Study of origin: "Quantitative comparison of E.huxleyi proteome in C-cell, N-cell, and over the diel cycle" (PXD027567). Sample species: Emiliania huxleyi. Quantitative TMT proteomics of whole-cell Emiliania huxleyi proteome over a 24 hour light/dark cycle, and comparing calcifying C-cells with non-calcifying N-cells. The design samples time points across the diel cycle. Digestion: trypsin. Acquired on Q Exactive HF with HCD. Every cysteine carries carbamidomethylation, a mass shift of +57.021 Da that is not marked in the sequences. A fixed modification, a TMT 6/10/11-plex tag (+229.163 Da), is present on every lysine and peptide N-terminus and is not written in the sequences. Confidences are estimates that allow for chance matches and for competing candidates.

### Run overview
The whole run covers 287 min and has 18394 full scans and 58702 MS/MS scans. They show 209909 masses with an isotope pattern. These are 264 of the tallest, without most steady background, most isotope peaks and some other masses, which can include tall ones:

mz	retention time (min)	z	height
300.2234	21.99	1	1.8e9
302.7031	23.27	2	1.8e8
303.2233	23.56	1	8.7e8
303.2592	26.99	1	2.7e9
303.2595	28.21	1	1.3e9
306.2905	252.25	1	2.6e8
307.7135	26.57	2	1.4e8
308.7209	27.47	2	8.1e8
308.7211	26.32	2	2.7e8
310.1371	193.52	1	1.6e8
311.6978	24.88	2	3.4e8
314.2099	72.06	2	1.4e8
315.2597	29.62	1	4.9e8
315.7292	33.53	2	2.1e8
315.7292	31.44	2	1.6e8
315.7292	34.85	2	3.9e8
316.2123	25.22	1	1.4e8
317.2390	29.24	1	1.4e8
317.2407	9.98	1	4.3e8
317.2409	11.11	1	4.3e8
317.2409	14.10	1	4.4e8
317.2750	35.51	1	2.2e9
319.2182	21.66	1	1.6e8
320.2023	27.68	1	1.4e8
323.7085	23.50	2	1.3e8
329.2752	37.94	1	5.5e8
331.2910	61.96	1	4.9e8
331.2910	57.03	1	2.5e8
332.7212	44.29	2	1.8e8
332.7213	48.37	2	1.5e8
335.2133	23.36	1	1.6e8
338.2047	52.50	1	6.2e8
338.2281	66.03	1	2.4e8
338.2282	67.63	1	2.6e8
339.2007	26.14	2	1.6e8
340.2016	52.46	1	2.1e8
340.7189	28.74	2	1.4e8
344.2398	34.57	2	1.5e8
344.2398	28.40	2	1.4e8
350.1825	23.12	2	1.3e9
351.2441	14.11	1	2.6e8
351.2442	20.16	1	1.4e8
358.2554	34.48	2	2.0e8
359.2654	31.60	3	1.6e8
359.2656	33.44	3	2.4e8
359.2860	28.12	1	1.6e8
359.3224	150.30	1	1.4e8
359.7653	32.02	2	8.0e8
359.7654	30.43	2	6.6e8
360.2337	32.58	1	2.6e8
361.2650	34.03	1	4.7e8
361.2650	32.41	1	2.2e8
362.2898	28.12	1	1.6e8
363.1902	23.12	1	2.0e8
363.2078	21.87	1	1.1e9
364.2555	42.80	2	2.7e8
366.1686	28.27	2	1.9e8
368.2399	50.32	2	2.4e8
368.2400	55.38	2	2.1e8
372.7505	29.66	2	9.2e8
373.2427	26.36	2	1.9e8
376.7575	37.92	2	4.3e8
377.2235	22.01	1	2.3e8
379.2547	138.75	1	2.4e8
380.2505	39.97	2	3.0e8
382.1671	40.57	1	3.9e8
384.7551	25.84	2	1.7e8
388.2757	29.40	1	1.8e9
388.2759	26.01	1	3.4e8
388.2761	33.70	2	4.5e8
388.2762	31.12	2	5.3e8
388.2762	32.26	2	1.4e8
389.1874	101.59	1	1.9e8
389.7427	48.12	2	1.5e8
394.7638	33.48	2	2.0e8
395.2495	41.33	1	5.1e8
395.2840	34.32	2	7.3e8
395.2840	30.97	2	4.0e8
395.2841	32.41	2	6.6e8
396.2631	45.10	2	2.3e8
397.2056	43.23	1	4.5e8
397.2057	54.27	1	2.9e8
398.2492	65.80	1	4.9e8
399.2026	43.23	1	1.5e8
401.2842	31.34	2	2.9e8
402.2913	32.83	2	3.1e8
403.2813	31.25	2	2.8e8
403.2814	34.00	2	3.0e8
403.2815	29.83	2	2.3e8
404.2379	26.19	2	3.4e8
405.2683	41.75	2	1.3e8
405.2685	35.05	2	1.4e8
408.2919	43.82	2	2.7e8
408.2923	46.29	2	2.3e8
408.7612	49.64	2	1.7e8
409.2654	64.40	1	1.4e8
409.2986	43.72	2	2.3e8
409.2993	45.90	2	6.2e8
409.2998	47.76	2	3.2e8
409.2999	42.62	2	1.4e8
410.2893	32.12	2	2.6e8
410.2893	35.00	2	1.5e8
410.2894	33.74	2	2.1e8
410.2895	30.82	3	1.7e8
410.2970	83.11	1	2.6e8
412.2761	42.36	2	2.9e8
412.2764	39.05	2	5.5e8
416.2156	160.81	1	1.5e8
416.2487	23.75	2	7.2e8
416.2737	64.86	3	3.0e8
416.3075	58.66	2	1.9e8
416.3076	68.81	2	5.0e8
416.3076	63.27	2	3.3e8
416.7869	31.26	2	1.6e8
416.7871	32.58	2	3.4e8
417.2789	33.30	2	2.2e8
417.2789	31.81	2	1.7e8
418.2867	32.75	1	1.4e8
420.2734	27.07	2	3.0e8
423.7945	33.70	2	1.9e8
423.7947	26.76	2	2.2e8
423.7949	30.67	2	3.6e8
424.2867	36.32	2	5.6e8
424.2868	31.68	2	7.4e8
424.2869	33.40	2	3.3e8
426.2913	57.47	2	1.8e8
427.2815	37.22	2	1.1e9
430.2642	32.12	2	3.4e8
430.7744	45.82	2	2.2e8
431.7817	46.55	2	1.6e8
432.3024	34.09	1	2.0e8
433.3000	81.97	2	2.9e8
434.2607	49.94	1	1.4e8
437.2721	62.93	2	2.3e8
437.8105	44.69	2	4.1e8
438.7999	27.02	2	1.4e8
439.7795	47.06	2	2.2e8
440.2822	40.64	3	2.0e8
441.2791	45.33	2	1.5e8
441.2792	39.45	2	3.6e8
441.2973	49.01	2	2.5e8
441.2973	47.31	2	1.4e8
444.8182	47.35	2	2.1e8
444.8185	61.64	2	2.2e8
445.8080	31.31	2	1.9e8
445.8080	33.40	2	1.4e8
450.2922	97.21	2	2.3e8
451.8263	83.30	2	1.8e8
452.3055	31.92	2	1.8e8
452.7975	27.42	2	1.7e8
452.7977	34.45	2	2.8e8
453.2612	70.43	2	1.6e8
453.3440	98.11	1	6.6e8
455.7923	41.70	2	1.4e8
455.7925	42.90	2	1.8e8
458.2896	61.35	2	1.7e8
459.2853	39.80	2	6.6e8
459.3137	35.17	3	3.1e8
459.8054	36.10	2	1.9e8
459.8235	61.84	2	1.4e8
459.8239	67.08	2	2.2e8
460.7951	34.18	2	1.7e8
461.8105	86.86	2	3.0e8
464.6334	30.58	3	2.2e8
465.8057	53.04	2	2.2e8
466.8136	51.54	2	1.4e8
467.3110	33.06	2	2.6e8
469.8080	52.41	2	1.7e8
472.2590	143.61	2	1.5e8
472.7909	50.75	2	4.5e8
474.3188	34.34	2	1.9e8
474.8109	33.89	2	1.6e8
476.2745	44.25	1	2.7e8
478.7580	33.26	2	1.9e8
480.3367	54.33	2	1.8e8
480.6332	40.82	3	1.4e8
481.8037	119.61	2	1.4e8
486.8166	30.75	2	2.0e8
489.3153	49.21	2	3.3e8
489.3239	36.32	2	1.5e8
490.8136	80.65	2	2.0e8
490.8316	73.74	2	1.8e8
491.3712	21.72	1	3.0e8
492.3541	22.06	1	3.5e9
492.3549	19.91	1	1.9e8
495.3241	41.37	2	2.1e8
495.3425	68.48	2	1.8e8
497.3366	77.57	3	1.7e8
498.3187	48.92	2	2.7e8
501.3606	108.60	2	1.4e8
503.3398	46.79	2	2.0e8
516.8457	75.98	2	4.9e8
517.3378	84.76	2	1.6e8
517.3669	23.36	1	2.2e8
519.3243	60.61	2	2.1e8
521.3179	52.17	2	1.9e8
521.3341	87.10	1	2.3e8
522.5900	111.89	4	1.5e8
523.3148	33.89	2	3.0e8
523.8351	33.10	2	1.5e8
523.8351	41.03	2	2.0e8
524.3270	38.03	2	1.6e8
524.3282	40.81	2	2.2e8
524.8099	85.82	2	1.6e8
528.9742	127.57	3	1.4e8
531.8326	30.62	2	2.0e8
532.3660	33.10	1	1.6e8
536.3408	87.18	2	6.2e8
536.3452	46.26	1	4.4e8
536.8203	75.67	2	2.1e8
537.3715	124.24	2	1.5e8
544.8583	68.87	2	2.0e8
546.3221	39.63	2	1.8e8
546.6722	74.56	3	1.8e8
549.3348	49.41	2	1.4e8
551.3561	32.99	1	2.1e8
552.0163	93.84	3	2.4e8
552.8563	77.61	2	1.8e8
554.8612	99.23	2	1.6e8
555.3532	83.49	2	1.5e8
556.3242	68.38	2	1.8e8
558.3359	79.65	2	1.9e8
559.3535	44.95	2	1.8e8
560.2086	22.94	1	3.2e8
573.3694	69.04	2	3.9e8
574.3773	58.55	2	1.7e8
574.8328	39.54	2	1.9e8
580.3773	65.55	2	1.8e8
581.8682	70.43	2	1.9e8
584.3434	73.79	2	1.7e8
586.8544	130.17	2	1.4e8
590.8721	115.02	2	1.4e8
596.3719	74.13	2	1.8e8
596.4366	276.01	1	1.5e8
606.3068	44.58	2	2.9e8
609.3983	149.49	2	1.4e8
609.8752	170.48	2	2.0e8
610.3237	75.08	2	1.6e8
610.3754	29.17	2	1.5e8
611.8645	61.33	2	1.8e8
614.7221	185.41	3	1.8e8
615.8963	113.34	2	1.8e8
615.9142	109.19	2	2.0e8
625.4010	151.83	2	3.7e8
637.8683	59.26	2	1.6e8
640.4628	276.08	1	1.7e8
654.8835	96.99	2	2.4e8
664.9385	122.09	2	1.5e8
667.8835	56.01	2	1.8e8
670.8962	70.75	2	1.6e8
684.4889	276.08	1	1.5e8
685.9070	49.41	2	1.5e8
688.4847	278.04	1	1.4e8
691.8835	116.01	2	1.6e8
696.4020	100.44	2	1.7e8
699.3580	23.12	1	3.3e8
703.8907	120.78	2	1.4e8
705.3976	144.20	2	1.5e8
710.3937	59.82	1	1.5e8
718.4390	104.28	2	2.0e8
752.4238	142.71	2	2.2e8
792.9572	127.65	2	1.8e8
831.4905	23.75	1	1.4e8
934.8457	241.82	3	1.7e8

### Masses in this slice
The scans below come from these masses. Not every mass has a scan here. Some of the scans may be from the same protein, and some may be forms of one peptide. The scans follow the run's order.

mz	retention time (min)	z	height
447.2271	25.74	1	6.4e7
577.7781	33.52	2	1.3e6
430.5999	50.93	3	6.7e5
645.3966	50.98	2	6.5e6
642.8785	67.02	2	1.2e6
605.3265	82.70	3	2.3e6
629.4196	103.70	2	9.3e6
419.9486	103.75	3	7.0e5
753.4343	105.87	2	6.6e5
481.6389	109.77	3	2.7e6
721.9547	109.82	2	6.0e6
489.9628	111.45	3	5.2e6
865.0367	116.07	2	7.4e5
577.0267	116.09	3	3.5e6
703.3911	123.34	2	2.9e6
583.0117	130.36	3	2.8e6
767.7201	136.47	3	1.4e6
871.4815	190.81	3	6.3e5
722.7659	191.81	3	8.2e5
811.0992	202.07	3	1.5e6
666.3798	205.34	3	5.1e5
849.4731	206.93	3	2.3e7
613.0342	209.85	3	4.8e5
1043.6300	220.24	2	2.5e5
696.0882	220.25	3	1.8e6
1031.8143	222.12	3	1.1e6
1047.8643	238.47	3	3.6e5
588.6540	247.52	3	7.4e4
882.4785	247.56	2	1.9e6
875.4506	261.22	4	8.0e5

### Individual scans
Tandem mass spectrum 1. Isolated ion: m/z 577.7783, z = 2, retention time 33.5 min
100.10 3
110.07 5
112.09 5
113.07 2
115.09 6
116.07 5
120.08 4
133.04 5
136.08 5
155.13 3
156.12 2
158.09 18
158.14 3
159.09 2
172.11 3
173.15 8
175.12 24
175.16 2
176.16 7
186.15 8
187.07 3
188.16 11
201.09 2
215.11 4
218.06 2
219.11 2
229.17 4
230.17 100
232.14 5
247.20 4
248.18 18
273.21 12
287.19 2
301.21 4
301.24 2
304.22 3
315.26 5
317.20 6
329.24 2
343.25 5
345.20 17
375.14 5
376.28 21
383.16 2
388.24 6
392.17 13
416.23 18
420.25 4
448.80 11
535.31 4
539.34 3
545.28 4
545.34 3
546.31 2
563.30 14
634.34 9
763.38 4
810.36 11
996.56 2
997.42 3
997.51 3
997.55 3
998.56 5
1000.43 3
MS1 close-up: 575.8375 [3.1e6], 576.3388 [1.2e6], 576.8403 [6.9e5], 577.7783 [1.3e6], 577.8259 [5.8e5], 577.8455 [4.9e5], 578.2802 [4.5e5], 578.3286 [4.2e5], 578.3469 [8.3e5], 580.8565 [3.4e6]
Peptide call: DAFAECGR
Confidence in the match: confident, 99%
Alternatives: -
From: peptidylprolyl isomerase (EHUX00137_LOCUS12025, A0A7S3S161)
Assignments: 230.17 tag ion | 175.12 y1 | 416.23 b2 | 158.09 y1-17 | 345.20 b1 | 563.30 b3 | 392.17 y3 | 810.36 y7 | 634.34 b4 | 388.24 a2 | 317.20 a1 | 375.14 y3-17 | 133.04 immonium C(cam) | 112.09 immonium R-17 | 232.14 y2 | 120.08 immonium F | 763.38 b5 | 535.31 a3 | 215.11 y2-17

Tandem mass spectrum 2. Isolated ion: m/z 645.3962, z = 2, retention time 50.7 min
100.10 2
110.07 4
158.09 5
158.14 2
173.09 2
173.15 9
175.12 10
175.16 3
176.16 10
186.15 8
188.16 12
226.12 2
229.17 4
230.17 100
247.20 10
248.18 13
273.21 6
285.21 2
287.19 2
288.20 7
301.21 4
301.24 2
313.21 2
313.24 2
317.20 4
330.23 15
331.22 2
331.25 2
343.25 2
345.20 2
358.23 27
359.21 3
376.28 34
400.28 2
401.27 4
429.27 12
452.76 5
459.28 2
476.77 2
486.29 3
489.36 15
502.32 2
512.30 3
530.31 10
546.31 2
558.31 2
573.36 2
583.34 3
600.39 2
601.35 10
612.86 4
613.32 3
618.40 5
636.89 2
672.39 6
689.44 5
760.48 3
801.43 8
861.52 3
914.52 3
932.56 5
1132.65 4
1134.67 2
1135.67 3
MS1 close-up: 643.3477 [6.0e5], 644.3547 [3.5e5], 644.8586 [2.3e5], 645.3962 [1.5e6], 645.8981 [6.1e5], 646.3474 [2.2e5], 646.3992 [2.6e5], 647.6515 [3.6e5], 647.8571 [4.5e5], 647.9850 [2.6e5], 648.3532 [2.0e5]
Peptide call: QATAAELK
Confidence in the match: confident, 99%
Alternatives: -
From: peptidylprolyl isomerase (EHUX00137_LOCUS12025, A0A7S3S161)
Assignments: 230.17 tag ion | 376.28 y1 | 358.23 b1 | 489.36 y2 | 330.23 a1 | 429.27 b2 | 530.31 b3 | 601.35 b4 | 801.43 b6 | 672.39 b5 | 689.44 y4 | 932.56 y7 | 618.40 y3 | 401.27 a2 | 861.52 y6 | 760.48 y5 | 583.34 b4-18 | 512.30 b3-18 | 914.52 b7 | 573.36 a4 | 502.32 a3 | 600.39 y3-18 | 636.89 precursor-17^2

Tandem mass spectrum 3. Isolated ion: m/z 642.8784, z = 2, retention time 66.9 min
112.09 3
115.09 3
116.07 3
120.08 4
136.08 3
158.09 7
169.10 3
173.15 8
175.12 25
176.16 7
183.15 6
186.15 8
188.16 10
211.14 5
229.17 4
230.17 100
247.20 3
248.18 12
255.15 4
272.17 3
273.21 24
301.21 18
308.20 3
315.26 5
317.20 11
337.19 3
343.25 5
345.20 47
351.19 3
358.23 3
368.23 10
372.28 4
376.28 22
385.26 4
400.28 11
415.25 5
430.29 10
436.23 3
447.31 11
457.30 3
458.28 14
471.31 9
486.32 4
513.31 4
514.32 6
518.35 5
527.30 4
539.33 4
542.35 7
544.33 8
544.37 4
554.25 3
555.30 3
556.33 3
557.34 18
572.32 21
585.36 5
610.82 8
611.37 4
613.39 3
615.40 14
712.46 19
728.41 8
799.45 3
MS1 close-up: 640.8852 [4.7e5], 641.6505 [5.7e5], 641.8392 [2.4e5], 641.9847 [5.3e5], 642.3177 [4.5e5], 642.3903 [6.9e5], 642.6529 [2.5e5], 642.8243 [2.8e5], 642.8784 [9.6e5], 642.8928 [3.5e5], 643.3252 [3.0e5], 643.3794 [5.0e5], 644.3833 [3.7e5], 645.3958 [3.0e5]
Peptide call: AVAAADATPLR
Confidence in the match: confident, 99%
Alternatives: -
From: inositol-polyphosphate 5-phosphatase (EMIHUDRAFT_443392, R1EUN4)
Assignments: 230.17 tag ion | 175.12 y1 | 273.21 a1 | 301.21 b1 | 557.34 y5 | 400.28 b2 | 368.23 y3-17 | 471.31 b3 | 728.41 b6 | 158.09 y1-17 | 542.35 b4 | 372.28 a2 | 385.26 y3 | 539.33 y5-18 | 613.39 b5 | 799.45 b7 | 112.09 immonium R-17
Further peaks fit a co-eluting peptide: DLNPPAAK, 2+, precursor 642.39. Ions: 376.28 y1 | 447.31 y2 | 458.28 b2 | 518.35 y3 | 572.32 b3 | 615.40 y4 | 712.46 y5

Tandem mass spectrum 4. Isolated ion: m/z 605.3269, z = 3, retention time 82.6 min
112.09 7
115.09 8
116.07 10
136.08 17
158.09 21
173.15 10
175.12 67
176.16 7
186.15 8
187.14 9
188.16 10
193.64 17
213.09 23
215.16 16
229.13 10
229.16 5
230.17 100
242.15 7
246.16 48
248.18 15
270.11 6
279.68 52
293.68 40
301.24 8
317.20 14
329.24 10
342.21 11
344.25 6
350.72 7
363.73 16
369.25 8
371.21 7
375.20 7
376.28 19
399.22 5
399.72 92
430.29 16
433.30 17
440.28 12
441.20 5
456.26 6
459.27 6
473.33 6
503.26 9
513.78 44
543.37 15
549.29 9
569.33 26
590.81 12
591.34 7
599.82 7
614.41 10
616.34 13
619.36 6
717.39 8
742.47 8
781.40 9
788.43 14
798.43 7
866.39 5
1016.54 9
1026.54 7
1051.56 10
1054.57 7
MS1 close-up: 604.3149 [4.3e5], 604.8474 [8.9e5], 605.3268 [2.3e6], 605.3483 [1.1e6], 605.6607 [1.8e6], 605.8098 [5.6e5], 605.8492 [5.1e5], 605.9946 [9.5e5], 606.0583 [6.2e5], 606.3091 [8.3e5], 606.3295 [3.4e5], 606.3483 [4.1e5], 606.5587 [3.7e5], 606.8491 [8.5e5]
Peptide call: RAEPDLDATLQEAR
Confidence in the match: confident, 99%
Alternatives: -
From: Uncharacterized protein (EHUX00137_LOCUS45724, A0A7S3X5V1)
Assignments: 230.17 tag ion | 399.72 b5^2 | 175.12 y1 | 246.16 y2 | 513.78 b7^2 | 293.68 b3^2 | 569.33 b3-17 | 213.09 internal-PD | 158.09 y1-17 | 193.64 b1^2 | 788.43 y7 | 616.34 y5 | 440.28 b2-17 | 590.81 b9-18^2 | 342.21 b4^2 | 229.13 y2-17 | 781.40 b5-17 | 1016.54 y9 | 503.26 y4 | 549.29 b8^2 | 717.39 y6 | 112.09 immonium R-17 | 1026.54 b7 | 798.43 b5 | 599.82 b9^2 | 375.20 y3 | 242.15 internal-LQ | 456.26 b6^2 | 229.16 b2^2 | 441.20 internal-PDLD

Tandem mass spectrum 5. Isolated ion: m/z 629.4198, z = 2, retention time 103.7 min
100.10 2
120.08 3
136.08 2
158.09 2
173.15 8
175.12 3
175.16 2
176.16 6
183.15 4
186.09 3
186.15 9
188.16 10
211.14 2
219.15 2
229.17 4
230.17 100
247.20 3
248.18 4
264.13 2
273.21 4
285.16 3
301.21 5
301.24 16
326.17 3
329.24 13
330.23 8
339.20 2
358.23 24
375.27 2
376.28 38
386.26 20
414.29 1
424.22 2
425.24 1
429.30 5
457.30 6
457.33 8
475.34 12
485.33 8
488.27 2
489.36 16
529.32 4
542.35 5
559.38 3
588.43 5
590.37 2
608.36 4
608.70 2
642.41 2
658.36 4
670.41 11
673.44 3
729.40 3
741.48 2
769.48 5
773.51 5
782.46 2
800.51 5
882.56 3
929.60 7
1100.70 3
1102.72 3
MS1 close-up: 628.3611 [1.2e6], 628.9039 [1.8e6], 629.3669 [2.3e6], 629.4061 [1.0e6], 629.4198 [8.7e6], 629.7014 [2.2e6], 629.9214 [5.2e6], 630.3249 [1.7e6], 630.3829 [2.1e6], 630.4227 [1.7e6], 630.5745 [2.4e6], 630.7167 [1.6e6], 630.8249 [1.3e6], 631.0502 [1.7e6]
Peptide call: VGVGQVIK
Confidence in the match: confident, 99%
Alternatives: -
From: peptidylprolyl isomerase (EHUX00137_LOCUS12025, A0A7S3S161)
Assignments: 230.17 tag ion | 376.28 y1 | 386.26 b2 | 301.24 a1 | 489.36 y2 | 329.24 b1 | 670.41 b5 | 485.33 b3 | 457.33 a3 | 929.60 y7 | 769.48 b6 | 588.43 y3 | 773.51 y5 | 542.35 b4 | 285.16 internal-VGQ | 882.56 b7 | 741.48 a6 | 642.41 a5

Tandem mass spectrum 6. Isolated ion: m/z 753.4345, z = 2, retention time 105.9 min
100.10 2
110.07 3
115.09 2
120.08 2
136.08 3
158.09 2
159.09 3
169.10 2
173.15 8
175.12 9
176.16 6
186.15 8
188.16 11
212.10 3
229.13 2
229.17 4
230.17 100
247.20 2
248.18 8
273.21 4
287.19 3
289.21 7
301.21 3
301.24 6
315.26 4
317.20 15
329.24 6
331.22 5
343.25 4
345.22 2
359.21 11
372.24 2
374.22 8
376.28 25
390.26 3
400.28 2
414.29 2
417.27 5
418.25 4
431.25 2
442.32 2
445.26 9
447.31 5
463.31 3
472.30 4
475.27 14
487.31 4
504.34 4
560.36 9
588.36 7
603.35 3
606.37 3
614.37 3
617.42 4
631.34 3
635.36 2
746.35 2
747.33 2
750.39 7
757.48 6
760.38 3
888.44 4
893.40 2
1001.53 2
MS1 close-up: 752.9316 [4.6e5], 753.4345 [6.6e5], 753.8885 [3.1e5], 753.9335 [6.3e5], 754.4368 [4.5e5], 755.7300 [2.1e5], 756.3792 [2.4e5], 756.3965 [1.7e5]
Peptide call: SGAWEQLQK via the M+1 peak
Confidence in the match: confident, 99%
Alternatives: -
From: Uncharacterized protein (EHUX00137_LOCUS21206, A0A7S3SI84)
Assignments: 230.17 tag ion | 376.28 y1 | 317.20 b1 | 445.26 b3 | 374.22 b2 | 289.21 a1 | 417.27 a3 | 504.34 y2 | 888.44 b6 | 487.31 y2-17 | 617.42 y3 | 631.34 b4 | 603.35 a4 | 159.09 immonium W | 760.38 b5 | 1001.53 b7

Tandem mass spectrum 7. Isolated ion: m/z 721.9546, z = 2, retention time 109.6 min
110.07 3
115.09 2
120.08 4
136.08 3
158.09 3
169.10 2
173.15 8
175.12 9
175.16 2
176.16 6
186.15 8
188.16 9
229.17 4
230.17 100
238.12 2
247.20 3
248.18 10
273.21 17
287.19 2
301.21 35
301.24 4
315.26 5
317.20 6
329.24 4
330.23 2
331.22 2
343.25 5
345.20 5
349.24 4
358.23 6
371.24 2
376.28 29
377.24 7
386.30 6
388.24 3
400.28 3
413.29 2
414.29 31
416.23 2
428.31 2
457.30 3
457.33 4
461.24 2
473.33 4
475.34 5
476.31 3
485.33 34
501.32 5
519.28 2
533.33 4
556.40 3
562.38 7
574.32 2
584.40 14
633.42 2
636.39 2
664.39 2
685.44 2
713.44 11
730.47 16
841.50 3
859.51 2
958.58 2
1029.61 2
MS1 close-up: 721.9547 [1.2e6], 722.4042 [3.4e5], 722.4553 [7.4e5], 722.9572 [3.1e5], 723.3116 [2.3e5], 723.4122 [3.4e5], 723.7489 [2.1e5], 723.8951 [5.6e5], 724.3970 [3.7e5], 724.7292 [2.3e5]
Peptide call: ALAVEPASVK
Confidence in the match: confident, 99%
Alternatives: -
From: peptidylprolyl isomerase (EHUX00137_LOCUS12025, A0A7S3S161)
Assignments: 230.17 tag ion | 301.21 b1 | 485.33 b3 | 414.29 b2 | 376.28 y1 | 273.21 a1 | 730.47 y5 | 584.40 b4 | 713.44 b5 | 562.38 y3 | 386.30 a2 | 475.34 y2 | 457.33 a3 | 556.40 a4 | 841.50 y6-18 | 859.51 y6 | 958.58 y7 | 633.42 y4 | 169.10 internal-PA | 1029.61 y8 | 685.44 a5

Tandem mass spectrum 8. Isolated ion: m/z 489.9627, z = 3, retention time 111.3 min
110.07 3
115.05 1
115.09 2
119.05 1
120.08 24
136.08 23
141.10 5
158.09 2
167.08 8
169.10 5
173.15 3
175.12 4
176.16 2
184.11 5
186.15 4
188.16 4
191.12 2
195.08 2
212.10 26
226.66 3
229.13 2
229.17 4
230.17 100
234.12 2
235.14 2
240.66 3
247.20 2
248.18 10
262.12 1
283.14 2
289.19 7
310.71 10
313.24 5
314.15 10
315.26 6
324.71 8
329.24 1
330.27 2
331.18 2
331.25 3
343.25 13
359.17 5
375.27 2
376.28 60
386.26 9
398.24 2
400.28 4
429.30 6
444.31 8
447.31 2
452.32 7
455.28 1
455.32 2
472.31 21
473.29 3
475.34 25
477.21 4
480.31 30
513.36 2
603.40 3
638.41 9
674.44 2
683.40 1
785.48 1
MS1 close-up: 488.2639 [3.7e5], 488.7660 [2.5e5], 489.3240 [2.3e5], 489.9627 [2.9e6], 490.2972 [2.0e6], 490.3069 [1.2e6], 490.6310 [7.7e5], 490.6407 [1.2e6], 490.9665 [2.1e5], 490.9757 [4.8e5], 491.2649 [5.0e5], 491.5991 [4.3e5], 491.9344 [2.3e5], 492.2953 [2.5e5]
Peptide call: none found

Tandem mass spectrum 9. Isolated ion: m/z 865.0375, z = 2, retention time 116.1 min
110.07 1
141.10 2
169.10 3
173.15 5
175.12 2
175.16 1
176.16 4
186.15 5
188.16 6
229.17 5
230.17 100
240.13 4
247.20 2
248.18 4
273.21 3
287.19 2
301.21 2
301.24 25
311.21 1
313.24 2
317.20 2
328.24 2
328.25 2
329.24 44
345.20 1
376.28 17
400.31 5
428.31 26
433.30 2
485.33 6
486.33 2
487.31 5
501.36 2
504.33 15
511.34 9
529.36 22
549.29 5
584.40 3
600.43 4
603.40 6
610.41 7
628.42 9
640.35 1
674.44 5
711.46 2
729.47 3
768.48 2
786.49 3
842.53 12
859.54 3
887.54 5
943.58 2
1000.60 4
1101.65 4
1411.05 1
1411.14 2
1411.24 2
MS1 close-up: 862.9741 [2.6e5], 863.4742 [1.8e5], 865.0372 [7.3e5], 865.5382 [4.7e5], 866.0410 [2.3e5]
Peptide call: VVTVTGTPAAVQK
Confidence in the match: confident, 99%
Alternatives: -
From: K Homology domain-containing protein (EMIHUDRAFT_115915, R1CP36)
Assignments: 230.17 tag ion | 329.24 b1 | 428.31 b2 | 301.24 a1 | 529.36 b3 | 376.28 y1 | 504.33 y2 | 842.53 y6 | 628.42 b4 | 511.34 b3-18 | 610.41 b4-18 | 603.40 y3 | 887.54 b7 | 674.44 y4 | 487.31 y2-17 | 400.31 a2 | 240.13 internal-PAA | 1101.65 y9 | 1000.60 y8 | 600.43 a4 | 729.47 b5 | 786.49 b6 | 859.54 a7 | 169.10 internal-PA | 501.36 a3 | 768.48 b6-18 | 486.33 y2-18 | 943.58 y7 | 141.10 internal-PA-28 | 711.46 b5-18

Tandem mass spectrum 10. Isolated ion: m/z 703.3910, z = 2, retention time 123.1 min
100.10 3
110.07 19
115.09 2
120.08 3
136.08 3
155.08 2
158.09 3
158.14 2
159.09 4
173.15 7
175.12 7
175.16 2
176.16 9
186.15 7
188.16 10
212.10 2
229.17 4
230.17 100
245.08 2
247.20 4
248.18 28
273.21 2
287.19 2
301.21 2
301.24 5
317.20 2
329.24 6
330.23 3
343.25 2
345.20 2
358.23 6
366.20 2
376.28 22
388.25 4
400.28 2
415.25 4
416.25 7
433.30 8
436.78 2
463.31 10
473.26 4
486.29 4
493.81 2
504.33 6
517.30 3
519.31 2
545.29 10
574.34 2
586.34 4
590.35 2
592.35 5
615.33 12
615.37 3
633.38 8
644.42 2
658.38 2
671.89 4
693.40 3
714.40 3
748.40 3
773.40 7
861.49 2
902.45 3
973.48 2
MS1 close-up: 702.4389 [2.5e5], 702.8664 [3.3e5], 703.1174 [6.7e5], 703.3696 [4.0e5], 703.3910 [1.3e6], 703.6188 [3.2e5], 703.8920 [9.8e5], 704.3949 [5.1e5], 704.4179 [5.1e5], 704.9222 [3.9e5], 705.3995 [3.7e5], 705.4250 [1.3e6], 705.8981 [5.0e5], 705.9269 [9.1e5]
Peptide call: WELDEAGK
Confidence in the match: confident, 99%
Alternatives: -
From: peptidylprolyl isomerase (EHUX00137_LOCUS12025, A0A7S3S161)
Assignments: 230.17 tag ion | 376.28 y1 | 545.29 b2 | 433.30 y2 | 633.38 y4 | 416.25 b1 | 773.40 b4 | 504.33 y3 | 388.25 a1 | 159.09 immonium W | 902.45 b5 | 748.40 y5 | 517.30 a2 | 615.37 y4-18 | 658.38 b3 | 973.48 b6 | 861.49 y6

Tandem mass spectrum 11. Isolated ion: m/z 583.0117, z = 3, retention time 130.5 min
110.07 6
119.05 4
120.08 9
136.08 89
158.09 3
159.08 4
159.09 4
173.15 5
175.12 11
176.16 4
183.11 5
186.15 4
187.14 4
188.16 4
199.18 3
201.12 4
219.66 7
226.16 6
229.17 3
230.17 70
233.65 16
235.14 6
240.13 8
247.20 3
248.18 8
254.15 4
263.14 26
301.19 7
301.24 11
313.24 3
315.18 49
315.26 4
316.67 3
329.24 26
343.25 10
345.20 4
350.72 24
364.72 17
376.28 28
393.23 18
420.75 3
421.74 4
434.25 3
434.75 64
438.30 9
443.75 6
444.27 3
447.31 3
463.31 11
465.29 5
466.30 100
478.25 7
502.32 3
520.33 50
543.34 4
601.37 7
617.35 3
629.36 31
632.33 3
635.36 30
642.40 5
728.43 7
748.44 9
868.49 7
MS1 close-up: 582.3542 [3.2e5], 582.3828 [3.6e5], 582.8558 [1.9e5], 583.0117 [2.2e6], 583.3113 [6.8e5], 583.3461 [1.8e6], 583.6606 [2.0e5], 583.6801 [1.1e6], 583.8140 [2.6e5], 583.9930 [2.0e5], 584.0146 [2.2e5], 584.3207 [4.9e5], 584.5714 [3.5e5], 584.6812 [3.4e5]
Peptide call: VHYVGTLLDGSK
Confidence in the match: confident, 99%
Alternatives: -
From: peptidylprolyl isomerase (EHUX00137_LOCUS12025, A0A7S3S161)
Assignments: 466.30 b2 | 136.08 immonium Y | 230.17 tag ion | 434.75 b6-18^2 | 520.33 y3 | 315.18 b3^2 | 629.36 b3 | 635.36 y4 | 376.28 y1 | 263.14 internal-YV | 329.24 b1 | 393.23 b5^2 | 364.72 b4^2 | 233.65 b2^2 | 463.31 y2 | 301.24 a1 | 748.44 y5 | 438.30 a2 | 868.49 b6-18 | 601.37 a3 | 728.43 b4 | 235.14 internal-YV-28 | 443.75 b6^2 | 110.07 immonium H | 159.08 internal-GT | 617.35 y4-18 | 502.32 y3-18

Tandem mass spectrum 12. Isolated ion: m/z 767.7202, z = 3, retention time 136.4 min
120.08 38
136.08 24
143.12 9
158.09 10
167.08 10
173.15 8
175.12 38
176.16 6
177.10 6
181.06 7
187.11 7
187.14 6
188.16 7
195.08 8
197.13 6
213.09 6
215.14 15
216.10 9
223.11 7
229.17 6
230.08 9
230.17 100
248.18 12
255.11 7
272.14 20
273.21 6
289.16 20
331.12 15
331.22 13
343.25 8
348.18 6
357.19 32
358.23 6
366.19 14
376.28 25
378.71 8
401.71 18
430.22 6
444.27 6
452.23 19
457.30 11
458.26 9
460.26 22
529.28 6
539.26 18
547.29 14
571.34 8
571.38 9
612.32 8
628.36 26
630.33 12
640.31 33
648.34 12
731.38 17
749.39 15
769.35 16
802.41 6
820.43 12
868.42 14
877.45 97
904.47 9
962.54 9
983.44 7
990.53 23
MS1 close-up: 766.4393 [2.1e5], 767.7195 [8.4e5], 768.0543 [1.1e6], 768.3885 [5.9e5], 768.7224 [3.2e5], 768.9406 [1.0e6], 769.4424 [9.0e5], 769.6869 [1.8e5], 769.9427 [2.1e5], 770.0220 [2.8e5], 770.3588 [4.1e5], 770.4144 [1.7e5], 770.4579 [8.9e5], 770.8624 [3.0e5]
Peptide call: TESTTAGLLTNDVETSYNR
Confidence in the match: confident, 99%
Alternatives: -
From: DUF1517 domain-containing protein (EHUX00137_LOCUS28457, A0A7S3SYH8)
Assignments: 230.17 tag ion | 877.45 b7 | 175.12 y1 | 640.31 y5 | 136.08 immonium Y | 990.53 b8 | 460.26 b2 | 272.14 y2-17 | 289.16 y2 | 452.23 y3 | 539.26 y4 | 731.38 b5-18 | 769.35 y6 | 331.12 internal-TND | 749.39 b5 | 215.14 internal-LT | 547.29 b3 | 868.42 y7 | 331.22 b1 | 648.34 b4 | 820.43 b6 | 630.33 b4-18 | 158.09 y1-17 | 230.08 internal-ND | 216.10 internal-TN | 962.54 a8 | 983.44 y8 | 197.13 internal-LT-18 | 802.41 b6-18 | 529.28 b3-18 | 187.14 internal-LT-28

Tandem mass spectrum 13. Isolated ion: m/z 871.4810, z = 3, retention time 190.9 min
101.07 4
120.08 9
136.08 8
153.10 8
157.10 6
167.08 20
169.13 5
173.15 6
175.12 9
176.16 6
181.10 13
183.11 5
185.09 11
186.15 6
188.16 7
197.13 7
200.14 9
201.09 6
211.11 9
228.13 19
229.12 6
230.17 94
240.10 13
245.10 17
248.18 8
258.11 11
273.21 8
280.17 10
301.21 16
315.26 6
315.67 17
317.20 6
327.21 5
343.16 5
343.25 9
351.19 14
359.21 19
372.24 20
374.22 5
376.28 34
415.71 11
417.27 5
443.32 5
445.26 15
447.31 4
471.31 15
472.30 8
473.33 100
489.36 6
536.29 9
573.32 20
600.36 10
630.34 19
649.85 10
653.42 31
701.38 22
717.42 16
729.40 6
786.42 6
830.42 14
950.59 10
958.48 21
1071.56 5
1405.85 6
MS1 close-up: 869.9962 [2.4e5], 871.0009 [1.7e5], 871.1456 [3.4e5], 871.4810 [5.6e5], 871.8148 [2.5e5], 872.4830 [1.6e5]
Peptide call: SGAQGAEQLNLDALPSIPM[Oxidation]PK via the M+1 peak
Confidence in the match: confident, 98%
Alternatives: -
From: Uncharacterized protein (EHUX00137_LOCUS45724, A0A7S3X5V1)
Assignments: 473.33 y2 | 230.17 tag ion | 376.28 y1 | 653.42 y4-64 | 701.38 b6 | 958.48 b8 | 573.32 b4 | 359.21 y4^2 | 630.34 b5 | 717.42 y4 | 445.26 b3 | 830.42 b7 | 240.10 internal-GAE-18 | 258.11 internal-GAE | 950.59 y7-64 | 317.20 b1 | 1071.56 b9 | 374.22 b2 | 417.27 a3 | 327.21 y4-64^2 | 343.16 internal-NLD | 101.07 immonium Q

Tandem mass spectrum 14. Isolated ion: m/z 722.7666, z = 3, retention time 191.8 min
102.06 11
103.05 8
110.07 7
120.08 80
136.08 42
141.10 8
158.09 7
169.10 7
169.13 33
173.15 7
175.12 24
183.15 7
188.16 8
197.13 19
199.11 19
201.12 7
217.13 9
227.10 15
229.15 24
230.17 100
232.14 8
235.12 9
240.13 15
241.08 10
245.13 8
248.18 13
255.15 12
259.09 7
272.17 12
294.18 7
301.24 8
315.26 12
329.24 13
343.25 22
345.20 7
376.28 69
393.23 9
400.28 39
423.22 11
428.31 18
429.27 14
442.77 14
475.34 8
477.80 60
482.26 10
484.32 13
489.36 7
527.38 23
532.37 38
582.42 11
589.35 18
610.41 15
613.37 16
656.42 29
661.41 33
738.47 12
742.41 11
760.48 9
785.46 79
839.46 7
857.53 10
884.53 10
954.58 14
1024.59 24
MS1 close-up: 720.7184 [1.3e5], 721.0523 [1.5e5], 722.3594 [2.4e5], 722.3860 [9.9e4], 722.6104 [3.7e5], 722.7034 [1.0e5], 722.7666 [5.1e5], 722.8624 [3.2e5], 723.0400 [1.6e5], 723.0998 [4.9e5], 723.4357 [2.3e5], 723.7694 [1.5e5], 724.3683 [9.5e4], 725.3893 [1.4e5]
Peptide call: VVVEEVASVAPPVEGVK
Confidence in the match: confident, 99%
Alternatives: -
From: Uncharacterized protein (EHUX00137_LOCUS21206, A0A7S3SI84)
Assignments: 230.17 tag ion | 785.46 b5 | 376.28 y1 | 477.80 y7^2 | 532.37 y3 | 661.41 y4 | 656.42 b4 | 1024.59 b8-18 | 527.38 b3 | 428.31 b2 | 954.58 y7 | 429.27 y6^2 | 329.24 b1 | 423.22 internal-PPVE | 102.06 immonium E | 857.53 y6 | 884.53 b6 | 760.48 y5 | 475.34 y2 | 301.24 a1 | 294.18 internal-PPV
Further peaks fit a co-eluting peptide: SWM[Oxidation]AAQDQPHENFIFPEEVLPR, 4+, precursor 722.36. Ions: 175.12 y1 | 272.17 y2 | 484.32 y4 | 613.37 y5 | 742.41 y6 | 839.46 y7

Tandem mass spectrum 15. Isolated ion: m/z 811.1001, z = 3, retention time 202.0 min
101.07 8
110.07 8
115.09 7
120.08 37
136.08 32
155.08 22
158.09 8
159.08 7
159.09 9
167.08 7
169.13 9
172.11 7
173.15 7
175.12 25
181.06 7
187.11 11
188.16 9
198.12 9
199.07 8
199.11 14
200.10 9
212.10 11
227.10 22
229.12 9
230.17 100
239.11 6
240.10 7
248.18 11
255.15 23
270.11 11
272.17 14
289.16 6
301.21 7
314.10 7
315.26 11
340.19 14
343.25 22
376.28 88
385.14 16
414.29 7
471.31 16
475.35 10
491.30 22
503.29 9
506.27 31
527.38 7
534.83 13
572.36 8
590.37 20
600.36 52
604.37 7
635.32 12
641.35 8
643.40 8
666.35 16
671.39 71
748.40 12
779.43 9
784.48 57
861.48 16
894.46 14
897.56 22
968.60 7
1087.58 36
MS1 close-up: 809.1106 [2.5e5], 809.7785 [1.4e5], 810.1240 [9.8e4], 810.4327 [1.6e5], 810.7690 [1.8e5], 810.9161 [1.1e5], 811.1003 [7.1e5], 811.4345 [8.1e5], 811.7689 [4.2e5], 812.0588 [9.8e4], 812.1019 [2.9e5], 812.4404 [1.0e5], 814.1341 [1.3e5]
Peptide call: CLYLDAQQAVDYGIVDK via the M+2 peak
Confidence in the match: likely, 80%
Alternatives: none of these - unlikely, 20%
From: ATP-dependent Clp protease proteolytic subunit (EHUX00137_LOCUS42439, A0A7S3X425), if the peptide is right
Assignments: 230.17 tag ion | 376.28 y1 | 136.08 immonium Y | 491.30 y2 | 590.37 y3 | 666.35 b3 | 894.46 b5 | 503.29 b2 | 779.43 b4 | 572.36 y3-18 | 101.07 immonium Q

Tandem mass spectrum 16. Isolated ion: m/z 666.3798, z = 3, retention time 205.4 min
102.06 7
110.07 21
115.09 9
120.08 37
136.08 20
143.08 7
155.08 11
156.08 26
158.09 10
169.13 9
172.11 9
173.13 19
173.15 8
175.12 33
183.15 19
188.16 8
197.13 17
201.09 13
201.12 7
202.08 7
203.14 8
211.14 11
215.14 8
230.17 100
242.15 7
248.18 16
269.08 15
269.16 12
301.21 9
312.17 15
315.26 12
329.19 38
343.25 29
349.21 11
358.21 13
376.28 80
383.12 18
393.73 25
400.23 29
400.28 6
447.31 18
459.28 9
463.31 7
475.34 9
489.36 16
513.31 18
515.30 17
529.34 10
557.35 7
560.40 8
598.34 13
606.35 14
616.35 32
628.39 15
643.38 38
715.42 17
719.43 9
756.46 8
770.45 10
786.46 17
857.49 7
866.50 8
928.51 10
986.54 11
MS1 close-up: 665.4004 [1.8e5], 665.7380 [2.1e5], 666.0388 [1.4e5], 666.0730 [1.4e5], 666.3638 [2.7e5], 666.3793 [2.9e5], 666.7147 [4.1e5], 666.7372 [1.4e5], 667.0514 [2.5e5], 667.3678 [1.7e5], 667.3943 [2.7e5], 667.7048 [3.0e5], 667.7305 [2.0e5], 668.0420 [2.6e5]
Peptide call: AVDTVAAELQGSLLAPGR
Confidence in the match: confident, 99%
Alternatives: -
From: Uncharacterized protein (EMIHUDRAFT_103789, R1BTP5)
Assignments: 230.17 tag ion | 329.19 y3 | 175.12 y1 | 616.35 b4 | 400.23 y4 | 513.31 y5 | 786.46 b6 | 515.30 b3 | 715.42 b5 | 312.17 y3-17 | 606.35 y12^2 | 598.34 b4-18 | 986.54 b8 | 770.45 y8 | 158.09 y1-17 | 301.21 b1 | 242.15 internal-VAA | 102.06 immonium E | 857.49 b7 | 400.28 b2

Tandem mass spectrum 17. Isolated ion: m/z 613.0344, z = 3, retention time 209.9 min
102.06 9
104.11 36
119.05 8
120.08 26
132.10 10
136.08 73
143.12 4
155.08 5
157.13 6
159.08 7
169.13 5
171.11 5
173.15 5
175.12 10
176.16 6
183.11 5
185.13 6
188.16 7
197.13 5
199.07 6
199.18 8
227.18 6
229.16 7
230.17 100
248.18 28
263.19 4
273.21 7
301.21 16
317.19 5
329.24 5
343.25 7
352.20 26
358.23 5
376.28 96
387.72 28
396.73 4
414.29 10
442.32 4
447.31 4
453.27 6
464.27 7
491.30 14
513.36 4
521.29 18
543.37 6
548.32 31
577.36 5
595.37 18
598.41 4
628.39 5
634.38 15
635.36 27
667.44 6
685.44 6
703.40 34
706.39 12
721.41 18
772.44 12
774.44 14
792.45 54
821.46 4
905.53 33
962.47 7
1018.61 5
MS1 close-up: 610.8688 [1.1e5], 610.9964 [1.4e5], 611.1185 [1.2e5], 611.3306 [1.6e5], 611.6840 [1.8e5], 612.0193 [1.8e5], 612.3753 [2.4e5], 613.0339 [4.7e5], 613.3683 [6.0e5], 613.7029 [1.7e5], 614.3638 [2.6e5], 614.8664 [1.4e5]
Peptide call: AYGLSALLLASGDK
Confidence in the match: confident, 99%
Alternatives: -
From: ATP-dependent Clp protease proteolytic subunit (EHUX00137_LOCUS42439, A0A7S3X425)
Assignments: 230.17 tag ion | 376.28 y1 | 136.08 immonium Y | 792.45 b6 | 703.40 b5-18 | 905.53 b7 | 548.32 y3 | 635.36 y4 | 721.41 b5 | 521.29 b3 | 301.21 b1 | 634.38 b4 | 491.30 y2 | 774.44 b6-18 | 706.39 y5 | 199.18 internal-LL-28 | 159.08 internal-SA | 273.21 a1 | 464.27 b2 | 157.13 internal-AL-28 | 185.13 internal-AL | 227.18 internal-LL | 1018.61 b8 | 171.11 internal-GL | 143.12 internal-GL-28

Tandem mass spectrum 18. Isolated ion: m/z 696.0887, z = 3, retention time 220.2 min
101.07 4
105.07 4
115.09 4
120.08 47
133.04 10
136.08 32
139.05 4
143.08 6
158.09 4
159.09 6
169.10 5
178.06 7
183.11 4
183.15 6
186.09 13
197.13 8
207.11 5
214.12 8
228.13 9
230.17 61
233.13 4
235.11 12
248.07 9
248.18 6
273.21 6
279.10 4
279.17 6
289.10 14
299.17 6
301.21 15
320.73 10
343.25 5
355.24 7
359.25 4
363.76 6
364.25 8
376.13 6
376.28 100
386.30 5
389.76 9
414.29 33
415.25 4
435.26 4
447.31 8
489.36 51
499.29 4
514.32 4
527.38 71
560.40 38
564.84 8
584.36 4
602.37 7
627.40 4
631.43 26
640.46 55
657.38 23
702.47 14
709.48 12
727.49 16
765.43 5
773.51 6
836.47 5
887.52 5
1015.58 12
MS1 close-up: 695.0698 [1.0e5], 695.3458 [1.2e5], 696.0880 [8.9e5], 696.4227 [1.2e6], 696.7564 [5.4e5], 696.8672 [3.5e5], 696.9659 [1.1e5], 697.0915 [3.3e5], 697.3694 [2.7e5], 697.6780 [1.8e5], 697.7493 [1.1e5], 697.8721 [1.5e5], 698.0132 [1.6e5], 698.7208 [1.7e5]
Peptide call: ALLLSCQLNAAAAALK
Confidence in the match: confident, 99%
Alternatives: -
From: peptidylprolyl isomerase (EHUX00137_LOCUS12025, A0A7S3S161)
Assignments: 376.28 y1 | 527.38 b3 | 230.17 tag ion | 640.46 b4 | 489.36 y2 | 560.40 y3 | 414.29 b2 | 631.43 y4 | 727.49 b5 | 301.21 b1 | 702.47 y5 | 289.10 internal-CQ | 186.09 internal-NA | 1015.58 b7 | 709.48 b5-18 | 133.04 immonium C(cam) | 248.07 internal-SC | 228.13 internal-LN | 214.12 internal-AAA | 773.51 y6 | 143.08 internal-AA | 299.17 internal-LNA | 376.13 internal-SCQ | 273.21 a1 | 386.30 a2 | 887.52 b6 | 101.07 immonium Q | 115.09 internal-AA-28 | 359.25 y1-17 | 158.09 internal-NA-28

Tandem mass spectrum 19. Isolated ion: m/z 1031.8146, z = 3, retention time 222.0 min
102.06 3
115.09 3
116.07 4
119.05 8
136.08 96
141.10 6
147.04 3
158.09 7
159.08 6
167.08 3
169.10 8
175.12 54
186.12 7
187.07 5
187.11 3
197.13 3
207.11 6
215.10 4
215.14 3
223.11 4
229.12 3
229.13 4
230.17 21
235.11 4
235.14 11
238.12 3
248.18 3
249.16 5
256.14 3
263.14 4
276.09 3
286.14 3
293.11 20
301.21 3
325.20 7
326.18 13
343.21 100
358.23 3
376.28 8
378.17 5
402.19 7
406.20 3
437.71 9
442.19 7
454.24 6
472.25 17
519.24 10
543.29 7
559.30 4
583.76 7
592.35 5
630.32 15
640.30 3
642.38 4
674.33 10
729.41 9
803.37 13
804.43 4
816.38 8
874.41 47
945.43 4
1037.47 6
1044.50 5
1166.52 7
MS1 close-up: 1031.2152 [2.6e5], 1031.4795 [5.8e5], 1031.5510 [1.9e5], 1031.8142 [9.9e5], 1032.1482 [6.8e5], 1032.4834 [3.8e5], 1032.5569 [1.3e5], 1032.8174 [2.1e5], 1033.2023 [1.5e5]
Peptide call: AGSNDEAYELYVDAASYVEGESAEPAR via the M+1 peak
Confidence in the match: confident, 99%
Alternatives: -
From: peptidylprolyl isomerase (EHUX00137_LOCUS12025, A0A7S3S161)
Assignments: 343.21 y3 | 136.08 immonium Y | 175.12 y1 | 874.41 b7 | 230.17 tag ion | 293.11 internal-YE | 472.25 y4 | 630.32 y6 | 326.18 y3-17 | 803.37 b6 | 674.33 b5 | 816.38 y8 | 169.10 internal-PA | 543.29 y5 | 325.20 y3-18 | 1166.52 b9 | 158.09 y1-17 | 454.24 y4-18 | 207.11 internal-AY-28 | 159.08 internal-AS | 141.10 internal-PA-28 | 1037.47 b8 | 378.17 internal-YVD | 1044.50 y10 | 187.07 internal-DA | 263.14 y5-18^2 | 945.43 y9 | 215.10 internal-VD | 229.13 y2-17 | 235.11 internal-AY | 559.30 b4 | 229.12 internal-VE | 187.11 internal-VD-28 | 301.21 b1 | 102.06 immonium E | 286.14 internal-VDA | 358.23 b2 | 406.20 internal-YEL

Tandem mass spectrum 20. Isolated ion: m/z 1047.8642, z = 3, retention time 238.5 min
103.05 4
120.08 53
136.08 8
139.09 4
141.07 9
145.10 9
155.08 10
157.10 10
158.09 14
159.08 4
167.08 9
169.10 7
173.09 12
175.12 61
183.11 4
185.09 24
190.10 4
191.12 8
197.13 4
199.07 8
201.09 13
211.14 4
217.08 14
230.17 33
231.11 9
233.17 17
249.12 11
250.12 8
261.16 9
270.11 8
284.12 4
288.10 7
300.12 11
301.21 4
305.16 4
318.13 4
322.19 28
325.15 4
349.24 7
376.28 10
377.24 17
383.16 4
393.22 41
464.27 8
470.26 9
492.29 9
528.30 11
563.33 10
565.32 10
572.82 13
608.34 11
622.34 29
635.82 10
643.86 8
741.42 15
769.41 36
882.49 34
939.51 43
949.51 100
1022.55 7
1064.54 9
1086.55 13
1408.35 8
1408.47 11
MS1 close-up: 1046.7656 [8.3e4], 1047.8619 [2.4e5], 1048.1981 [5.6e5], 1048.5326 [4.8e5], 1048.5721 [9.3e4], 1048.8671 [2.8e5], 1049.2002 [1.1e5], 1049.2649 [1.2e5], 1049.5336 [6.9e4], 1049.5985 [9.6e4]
Peptide call: FSTGFLGM[Oxidation]TTDTAEFLLDPSTTAVAFR
Confidence in the match: confident, 99%
Alternatives: -
From: Uncharacterized protein (EHUX00137_LOCUS45724, A0A7S3X5V1)
Assignments: 949.51 y9 | 175.12 y1 | 120.08 immonium F | 939.51 b7 | 393.22 y3 | 769.41 b5 | 882.49 b6 | 230.17 tag ion | 622.34 b4 | 322.19 y2 | 185.09 internal-PS | 233.17 internal-FL-28 | 377.24 b1 | 741.42 a5 | 217.08 internal-TD | 158.09 y1-17 | 1086.55 b8 | 201.09 internal-AE | 173.09 internal-TA | 300.12 internal-DPS | 565.32 b3 | 563.33 y5 | 157.10 internal-PS-28 | 155.08 internal-TA-18 | 167.08 internal-PS-18 | 492.29 y4 | 261.16 internal-FL | 145.10 internal-TA-28 | 141.07 internal-TG-18 | 1064.54 y10 | 464.27 b2 | 199.07 internal-TD-18 | 349.24 a1 | 1022.55 b8-64 | 318.13 internal-TTD | 305.16 y2-17 | 159.08 internal-TG

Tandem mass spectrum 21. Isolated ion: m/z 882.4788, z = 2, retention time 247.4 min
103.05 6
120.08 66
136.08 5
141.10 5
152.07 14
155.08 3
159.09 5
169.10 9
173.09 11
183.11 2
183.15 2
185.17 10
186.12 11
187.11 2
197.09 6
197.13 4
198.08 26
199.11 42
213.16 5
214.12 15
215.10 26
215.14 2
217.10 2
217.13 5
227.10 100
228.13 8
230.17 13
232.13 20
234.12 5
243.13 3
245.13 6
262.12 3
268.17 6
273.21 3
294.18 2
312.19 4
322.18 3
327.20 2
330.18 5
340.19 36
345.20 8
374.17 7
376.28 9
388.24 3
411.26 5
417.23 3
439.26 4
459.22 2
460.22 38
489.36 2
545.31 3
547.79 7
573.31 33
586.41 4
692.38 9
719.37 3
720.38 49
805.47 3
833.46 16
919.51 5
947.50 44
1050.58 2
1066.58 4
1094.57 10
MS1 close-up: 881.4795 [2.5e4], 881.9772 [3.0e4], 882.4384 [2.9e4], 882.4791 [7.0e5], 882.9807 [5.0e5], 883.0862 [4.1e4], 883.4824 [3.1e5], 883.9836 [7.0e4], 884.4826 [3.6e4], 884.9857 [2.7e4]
Peptide call: DDLFLNFPELVNV
Confidence in the match: probable, 90%
Alternatives: -
From: DUF1517 domain-containing protein (EHUX00137_LOCUS28457, A0A7S3SYH8)
Assignments: 227.10 internal-PE | 120.08 immonium F | 720.38 b4 | 947.50 b6 | 199.11 internal-PE-28 | 460.22 b2 | 340.19 internal-PEL | 573.31 b3 | 215.10 y2-17 | 232.13 y2 | 833.46 b5 | 214.12 y2-18 | 230.17 tag ion | 1094.57 b7 | 185.17 internal-LV-28 | 692.38 a4 | 228.13 internal-LN | 345.20 b1 | 374.17 internal-FPE | 245.13 internal-FP | 919.51 a6 | 213.16 internal-LV | 217.13 internal-FP-28 | 234.12 internal-NF-28 | 1066.58 a7 | 439.26 internal-PELV | 262.12 internal-NF | 805.47 a5 | 545.31 a3 | 322.18 internal-PEL-18 | 243.13 internal-EL | 327.20 internal-LVN | 215.14 internal-EL-28

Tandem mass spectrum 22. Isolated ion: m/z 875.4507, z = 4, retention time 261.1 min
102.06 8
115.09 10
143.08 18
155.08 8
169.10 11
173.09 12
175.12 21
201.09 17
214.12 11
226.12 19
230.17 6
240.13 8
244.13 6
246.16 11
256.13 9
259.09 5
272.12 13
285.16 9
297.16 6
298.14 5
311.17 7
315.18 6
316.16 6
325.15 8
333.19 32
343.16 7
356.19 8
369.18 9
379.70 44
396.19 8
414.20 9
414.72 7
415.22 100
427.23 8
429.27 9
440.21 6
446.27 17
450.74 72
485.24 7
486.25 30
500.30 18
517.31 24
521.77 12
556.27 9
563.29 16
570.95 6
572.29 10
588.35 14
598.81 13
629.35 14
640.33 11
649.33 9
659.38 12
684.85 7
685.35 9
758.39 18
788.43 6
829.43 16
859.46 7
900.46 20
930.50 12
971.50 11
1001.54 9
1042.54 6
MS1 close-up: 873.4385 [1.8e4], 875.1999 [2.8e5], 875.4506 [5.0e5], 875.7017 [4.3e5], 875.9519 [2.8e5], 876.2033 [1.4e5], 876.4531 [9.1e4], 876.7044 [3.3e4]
Peptide call: AGAAEEAAAATATAAEAAAAEAAAAAAAAAAEAAALSAR via the M+1 peak
Confidence in the match: confident, 99%
Alternatives: -
From: Uncharacterized protein (EMIHUDRAFT_103789, R1BTP5)
Assignments: 333.19 y3 | 517.31 y5 | 175.12 y1 | 900.46 b8 | 226.12 internal-AAT-18 | 758.39 b6 | 500.30 b4 | 446.27 y4 | 829.43 b7 | 629.35 b5 | 588.35 y6 | 272.12 internal-AAE | 659.38 y7 | 930.50 y10 | 246.16 y2 | 971.50 b9 | 214.12 internal-AAA | 429.27 b3 | 1001.54 y11 | 285.16 internal-AAAA | 102.06 immonium E | 343.16 internal-EAAA | 859.46 y9 | 315.18 y3-18 | 788.43 y8 | 316.16 y3-17 | 244.13 internal-AAT | 230.17 tag ion | 1042.54 b10

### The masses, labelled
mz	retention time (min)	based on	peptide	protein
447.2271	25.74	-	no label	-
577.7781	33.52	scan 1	DAFAECGR	peptidylprolyl isomerase (A0A7S3S161)
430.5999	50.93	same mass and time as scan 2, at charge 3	QATAAELK	peptidylprolyl isomerase (A0A7S3S161)
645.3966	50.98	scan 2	QATAAELK	peptidylprolyl isomerase (A0A7S3S161)
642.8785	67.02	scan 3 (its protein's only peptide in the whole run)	AVAAADATPLR	inositol-polyphosphate 5-phosphatase (R1EUN4) (rests on one peptide)
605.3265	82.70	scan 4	RAEPDLDATLQEAR	Uncharacterized protein (A0A7S3X5V1)
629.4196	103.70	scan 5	VGVGQVIK	peptidylprolyl isomerase (A0A7S3S161)
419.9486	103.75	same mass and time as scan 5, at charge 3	VGVGQVIK	peptidylprolyl isomerase (A0A7S3S161)
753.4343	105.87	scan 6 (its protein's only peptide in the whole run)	SGAWEQLQK via the M+1 peak	Uncharacterized protein (A0A7S3SI84) (rests on one peptide)
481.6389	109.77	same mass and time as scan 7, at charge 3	ALAVEPASVK	peptidylprolyl isomerase (A0A7S3S161)
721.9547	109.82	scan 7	ALAVEPASVK	peptidylprolyl isomerase (A0A7S3S161)
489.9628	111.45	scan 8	no label	-
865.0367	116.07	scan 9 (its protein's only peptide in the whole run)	VVTVTGTPAAVQK	K Homology domain-containing protein (R1CP36) (rests on one peptide)
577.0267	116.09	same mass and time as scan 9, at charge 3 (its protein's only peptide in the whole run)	VVTVTGTPAAVQK	K Homology domain-containing protein (R1CP36) (rests on one peptide)
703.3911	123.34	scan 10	WELDEAGK	peptidylprolyl isomerase (A0A7S3S161)
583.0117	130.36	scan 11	VHYVGTLLDGSK	peptidylprolyl isomerase (A0A7S3S161)
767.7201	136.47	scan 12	TESTTAGLLTNDVETSYNR	DUF1517 domain-containing protein (A0A7S3SYH8)
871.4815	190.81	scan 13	SGAQGAEQLNLDALPSIPM[Oxidation]PK via the M+1 peak	Uncharacterized protein (A0A7S3X5V1)
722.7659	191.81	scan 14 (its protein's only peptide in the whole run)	VVVEEVASVAPPVEGVK	Uncharacterized protein (A0A7S3SI84) (rests on one peptide)
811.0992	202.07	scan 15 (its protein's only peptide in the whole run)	CLYLDAQQAVDYGIVDK via the M+2 peak (uncertain)	ATP-dependent Clp protease proteolytic subunit (A0A7S3X425), if the peptide is right (rests on one peptide)
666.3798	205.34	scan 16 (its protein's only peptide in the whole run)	AVDTVAAELQGSLLAPGR	Uncharacterized protein (R1BTP5) (rests on one peptide)
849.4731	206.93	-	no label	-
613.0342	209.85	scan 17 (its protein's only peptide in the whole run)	AYGLSALLLASGDK	ATP-dependent Clp protease proteolytic subunit (A0A7S3X425) (rests on one peptide)
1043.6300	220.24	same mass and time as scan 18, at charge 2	ALLLSCQLNAAAAALK	peptidylprolyl isomerase (A0A7S3S161)
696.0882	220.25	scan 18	ALLLSCQLNAAAAALK	peptidylprolyl isomerase (A0A7S3S161)
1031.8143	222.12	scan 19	AGSNDEAYELYVDAASYVEGESAEPAR via the M+1 peak	peptidylprolyl isomerase (A0A7S3S161)
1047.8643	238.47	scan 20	FSTGFLGM[Oxidation]TTDTAEFLLDPSTTAVAFR	Uncharacterized protein (A0A7S3X5V1)
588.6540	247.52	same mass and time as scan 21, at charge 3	DDLFLNFPELVNV	DUF1517 domain-containing protein (A0A7S3SYH8)
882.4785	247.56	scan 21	DDLFLNFPELVNV	DUF1517 domain-containing protein (A0A7S3SYH8)
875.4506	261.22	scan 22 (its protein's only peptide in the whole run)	AGAAEEAAAATATAAEAAAAEAAAAAAAAAAEAAALSAR via the M+1 peak	Uncharacterized protein (R1BTP5) (rests on one peptide)

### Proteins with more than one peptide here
- Scans 1, 2, 5, 7, 10, 11, 18 and 19: 8 peptides of peptidylprolyl isomerase (EHUX00137_LOCUS12025, A0A7S3S161). These scans cover residues 69-80, 95-102, 159-174, 183-225, 239-248 and 285-292 of its 310 residues.
- Scans 4, 13 and 20: 3 peptides of Uncharacterized protein (EHUX00137_LOCUS45724, A0A7S3X5V1). These scans cover residues 39-59, 84-97 and 196-222 of its 250 residues.
- Scans 6 and 14: 2 peptides of Uncharacterized protein (EHUX00137_LOCUS21206, A0A7S3SI84). These scans cover residues 99-107 and 119-135 of its 236 residues.
- Scans 12 and 21: 2 peptides of DUF1517 domain-containing protein (EHUX00137_LOCUS28457, A0A7S3SYH8). These scans cover residues 210-228 and 314-326 of its 326 residues.
- Scans 16 and 22: 2 peptides of Uncharacterized protein (EMIHUDRAFT_103789, R1BTP5). These scans cover residues 287-325 and 574-591 of its 613 residues.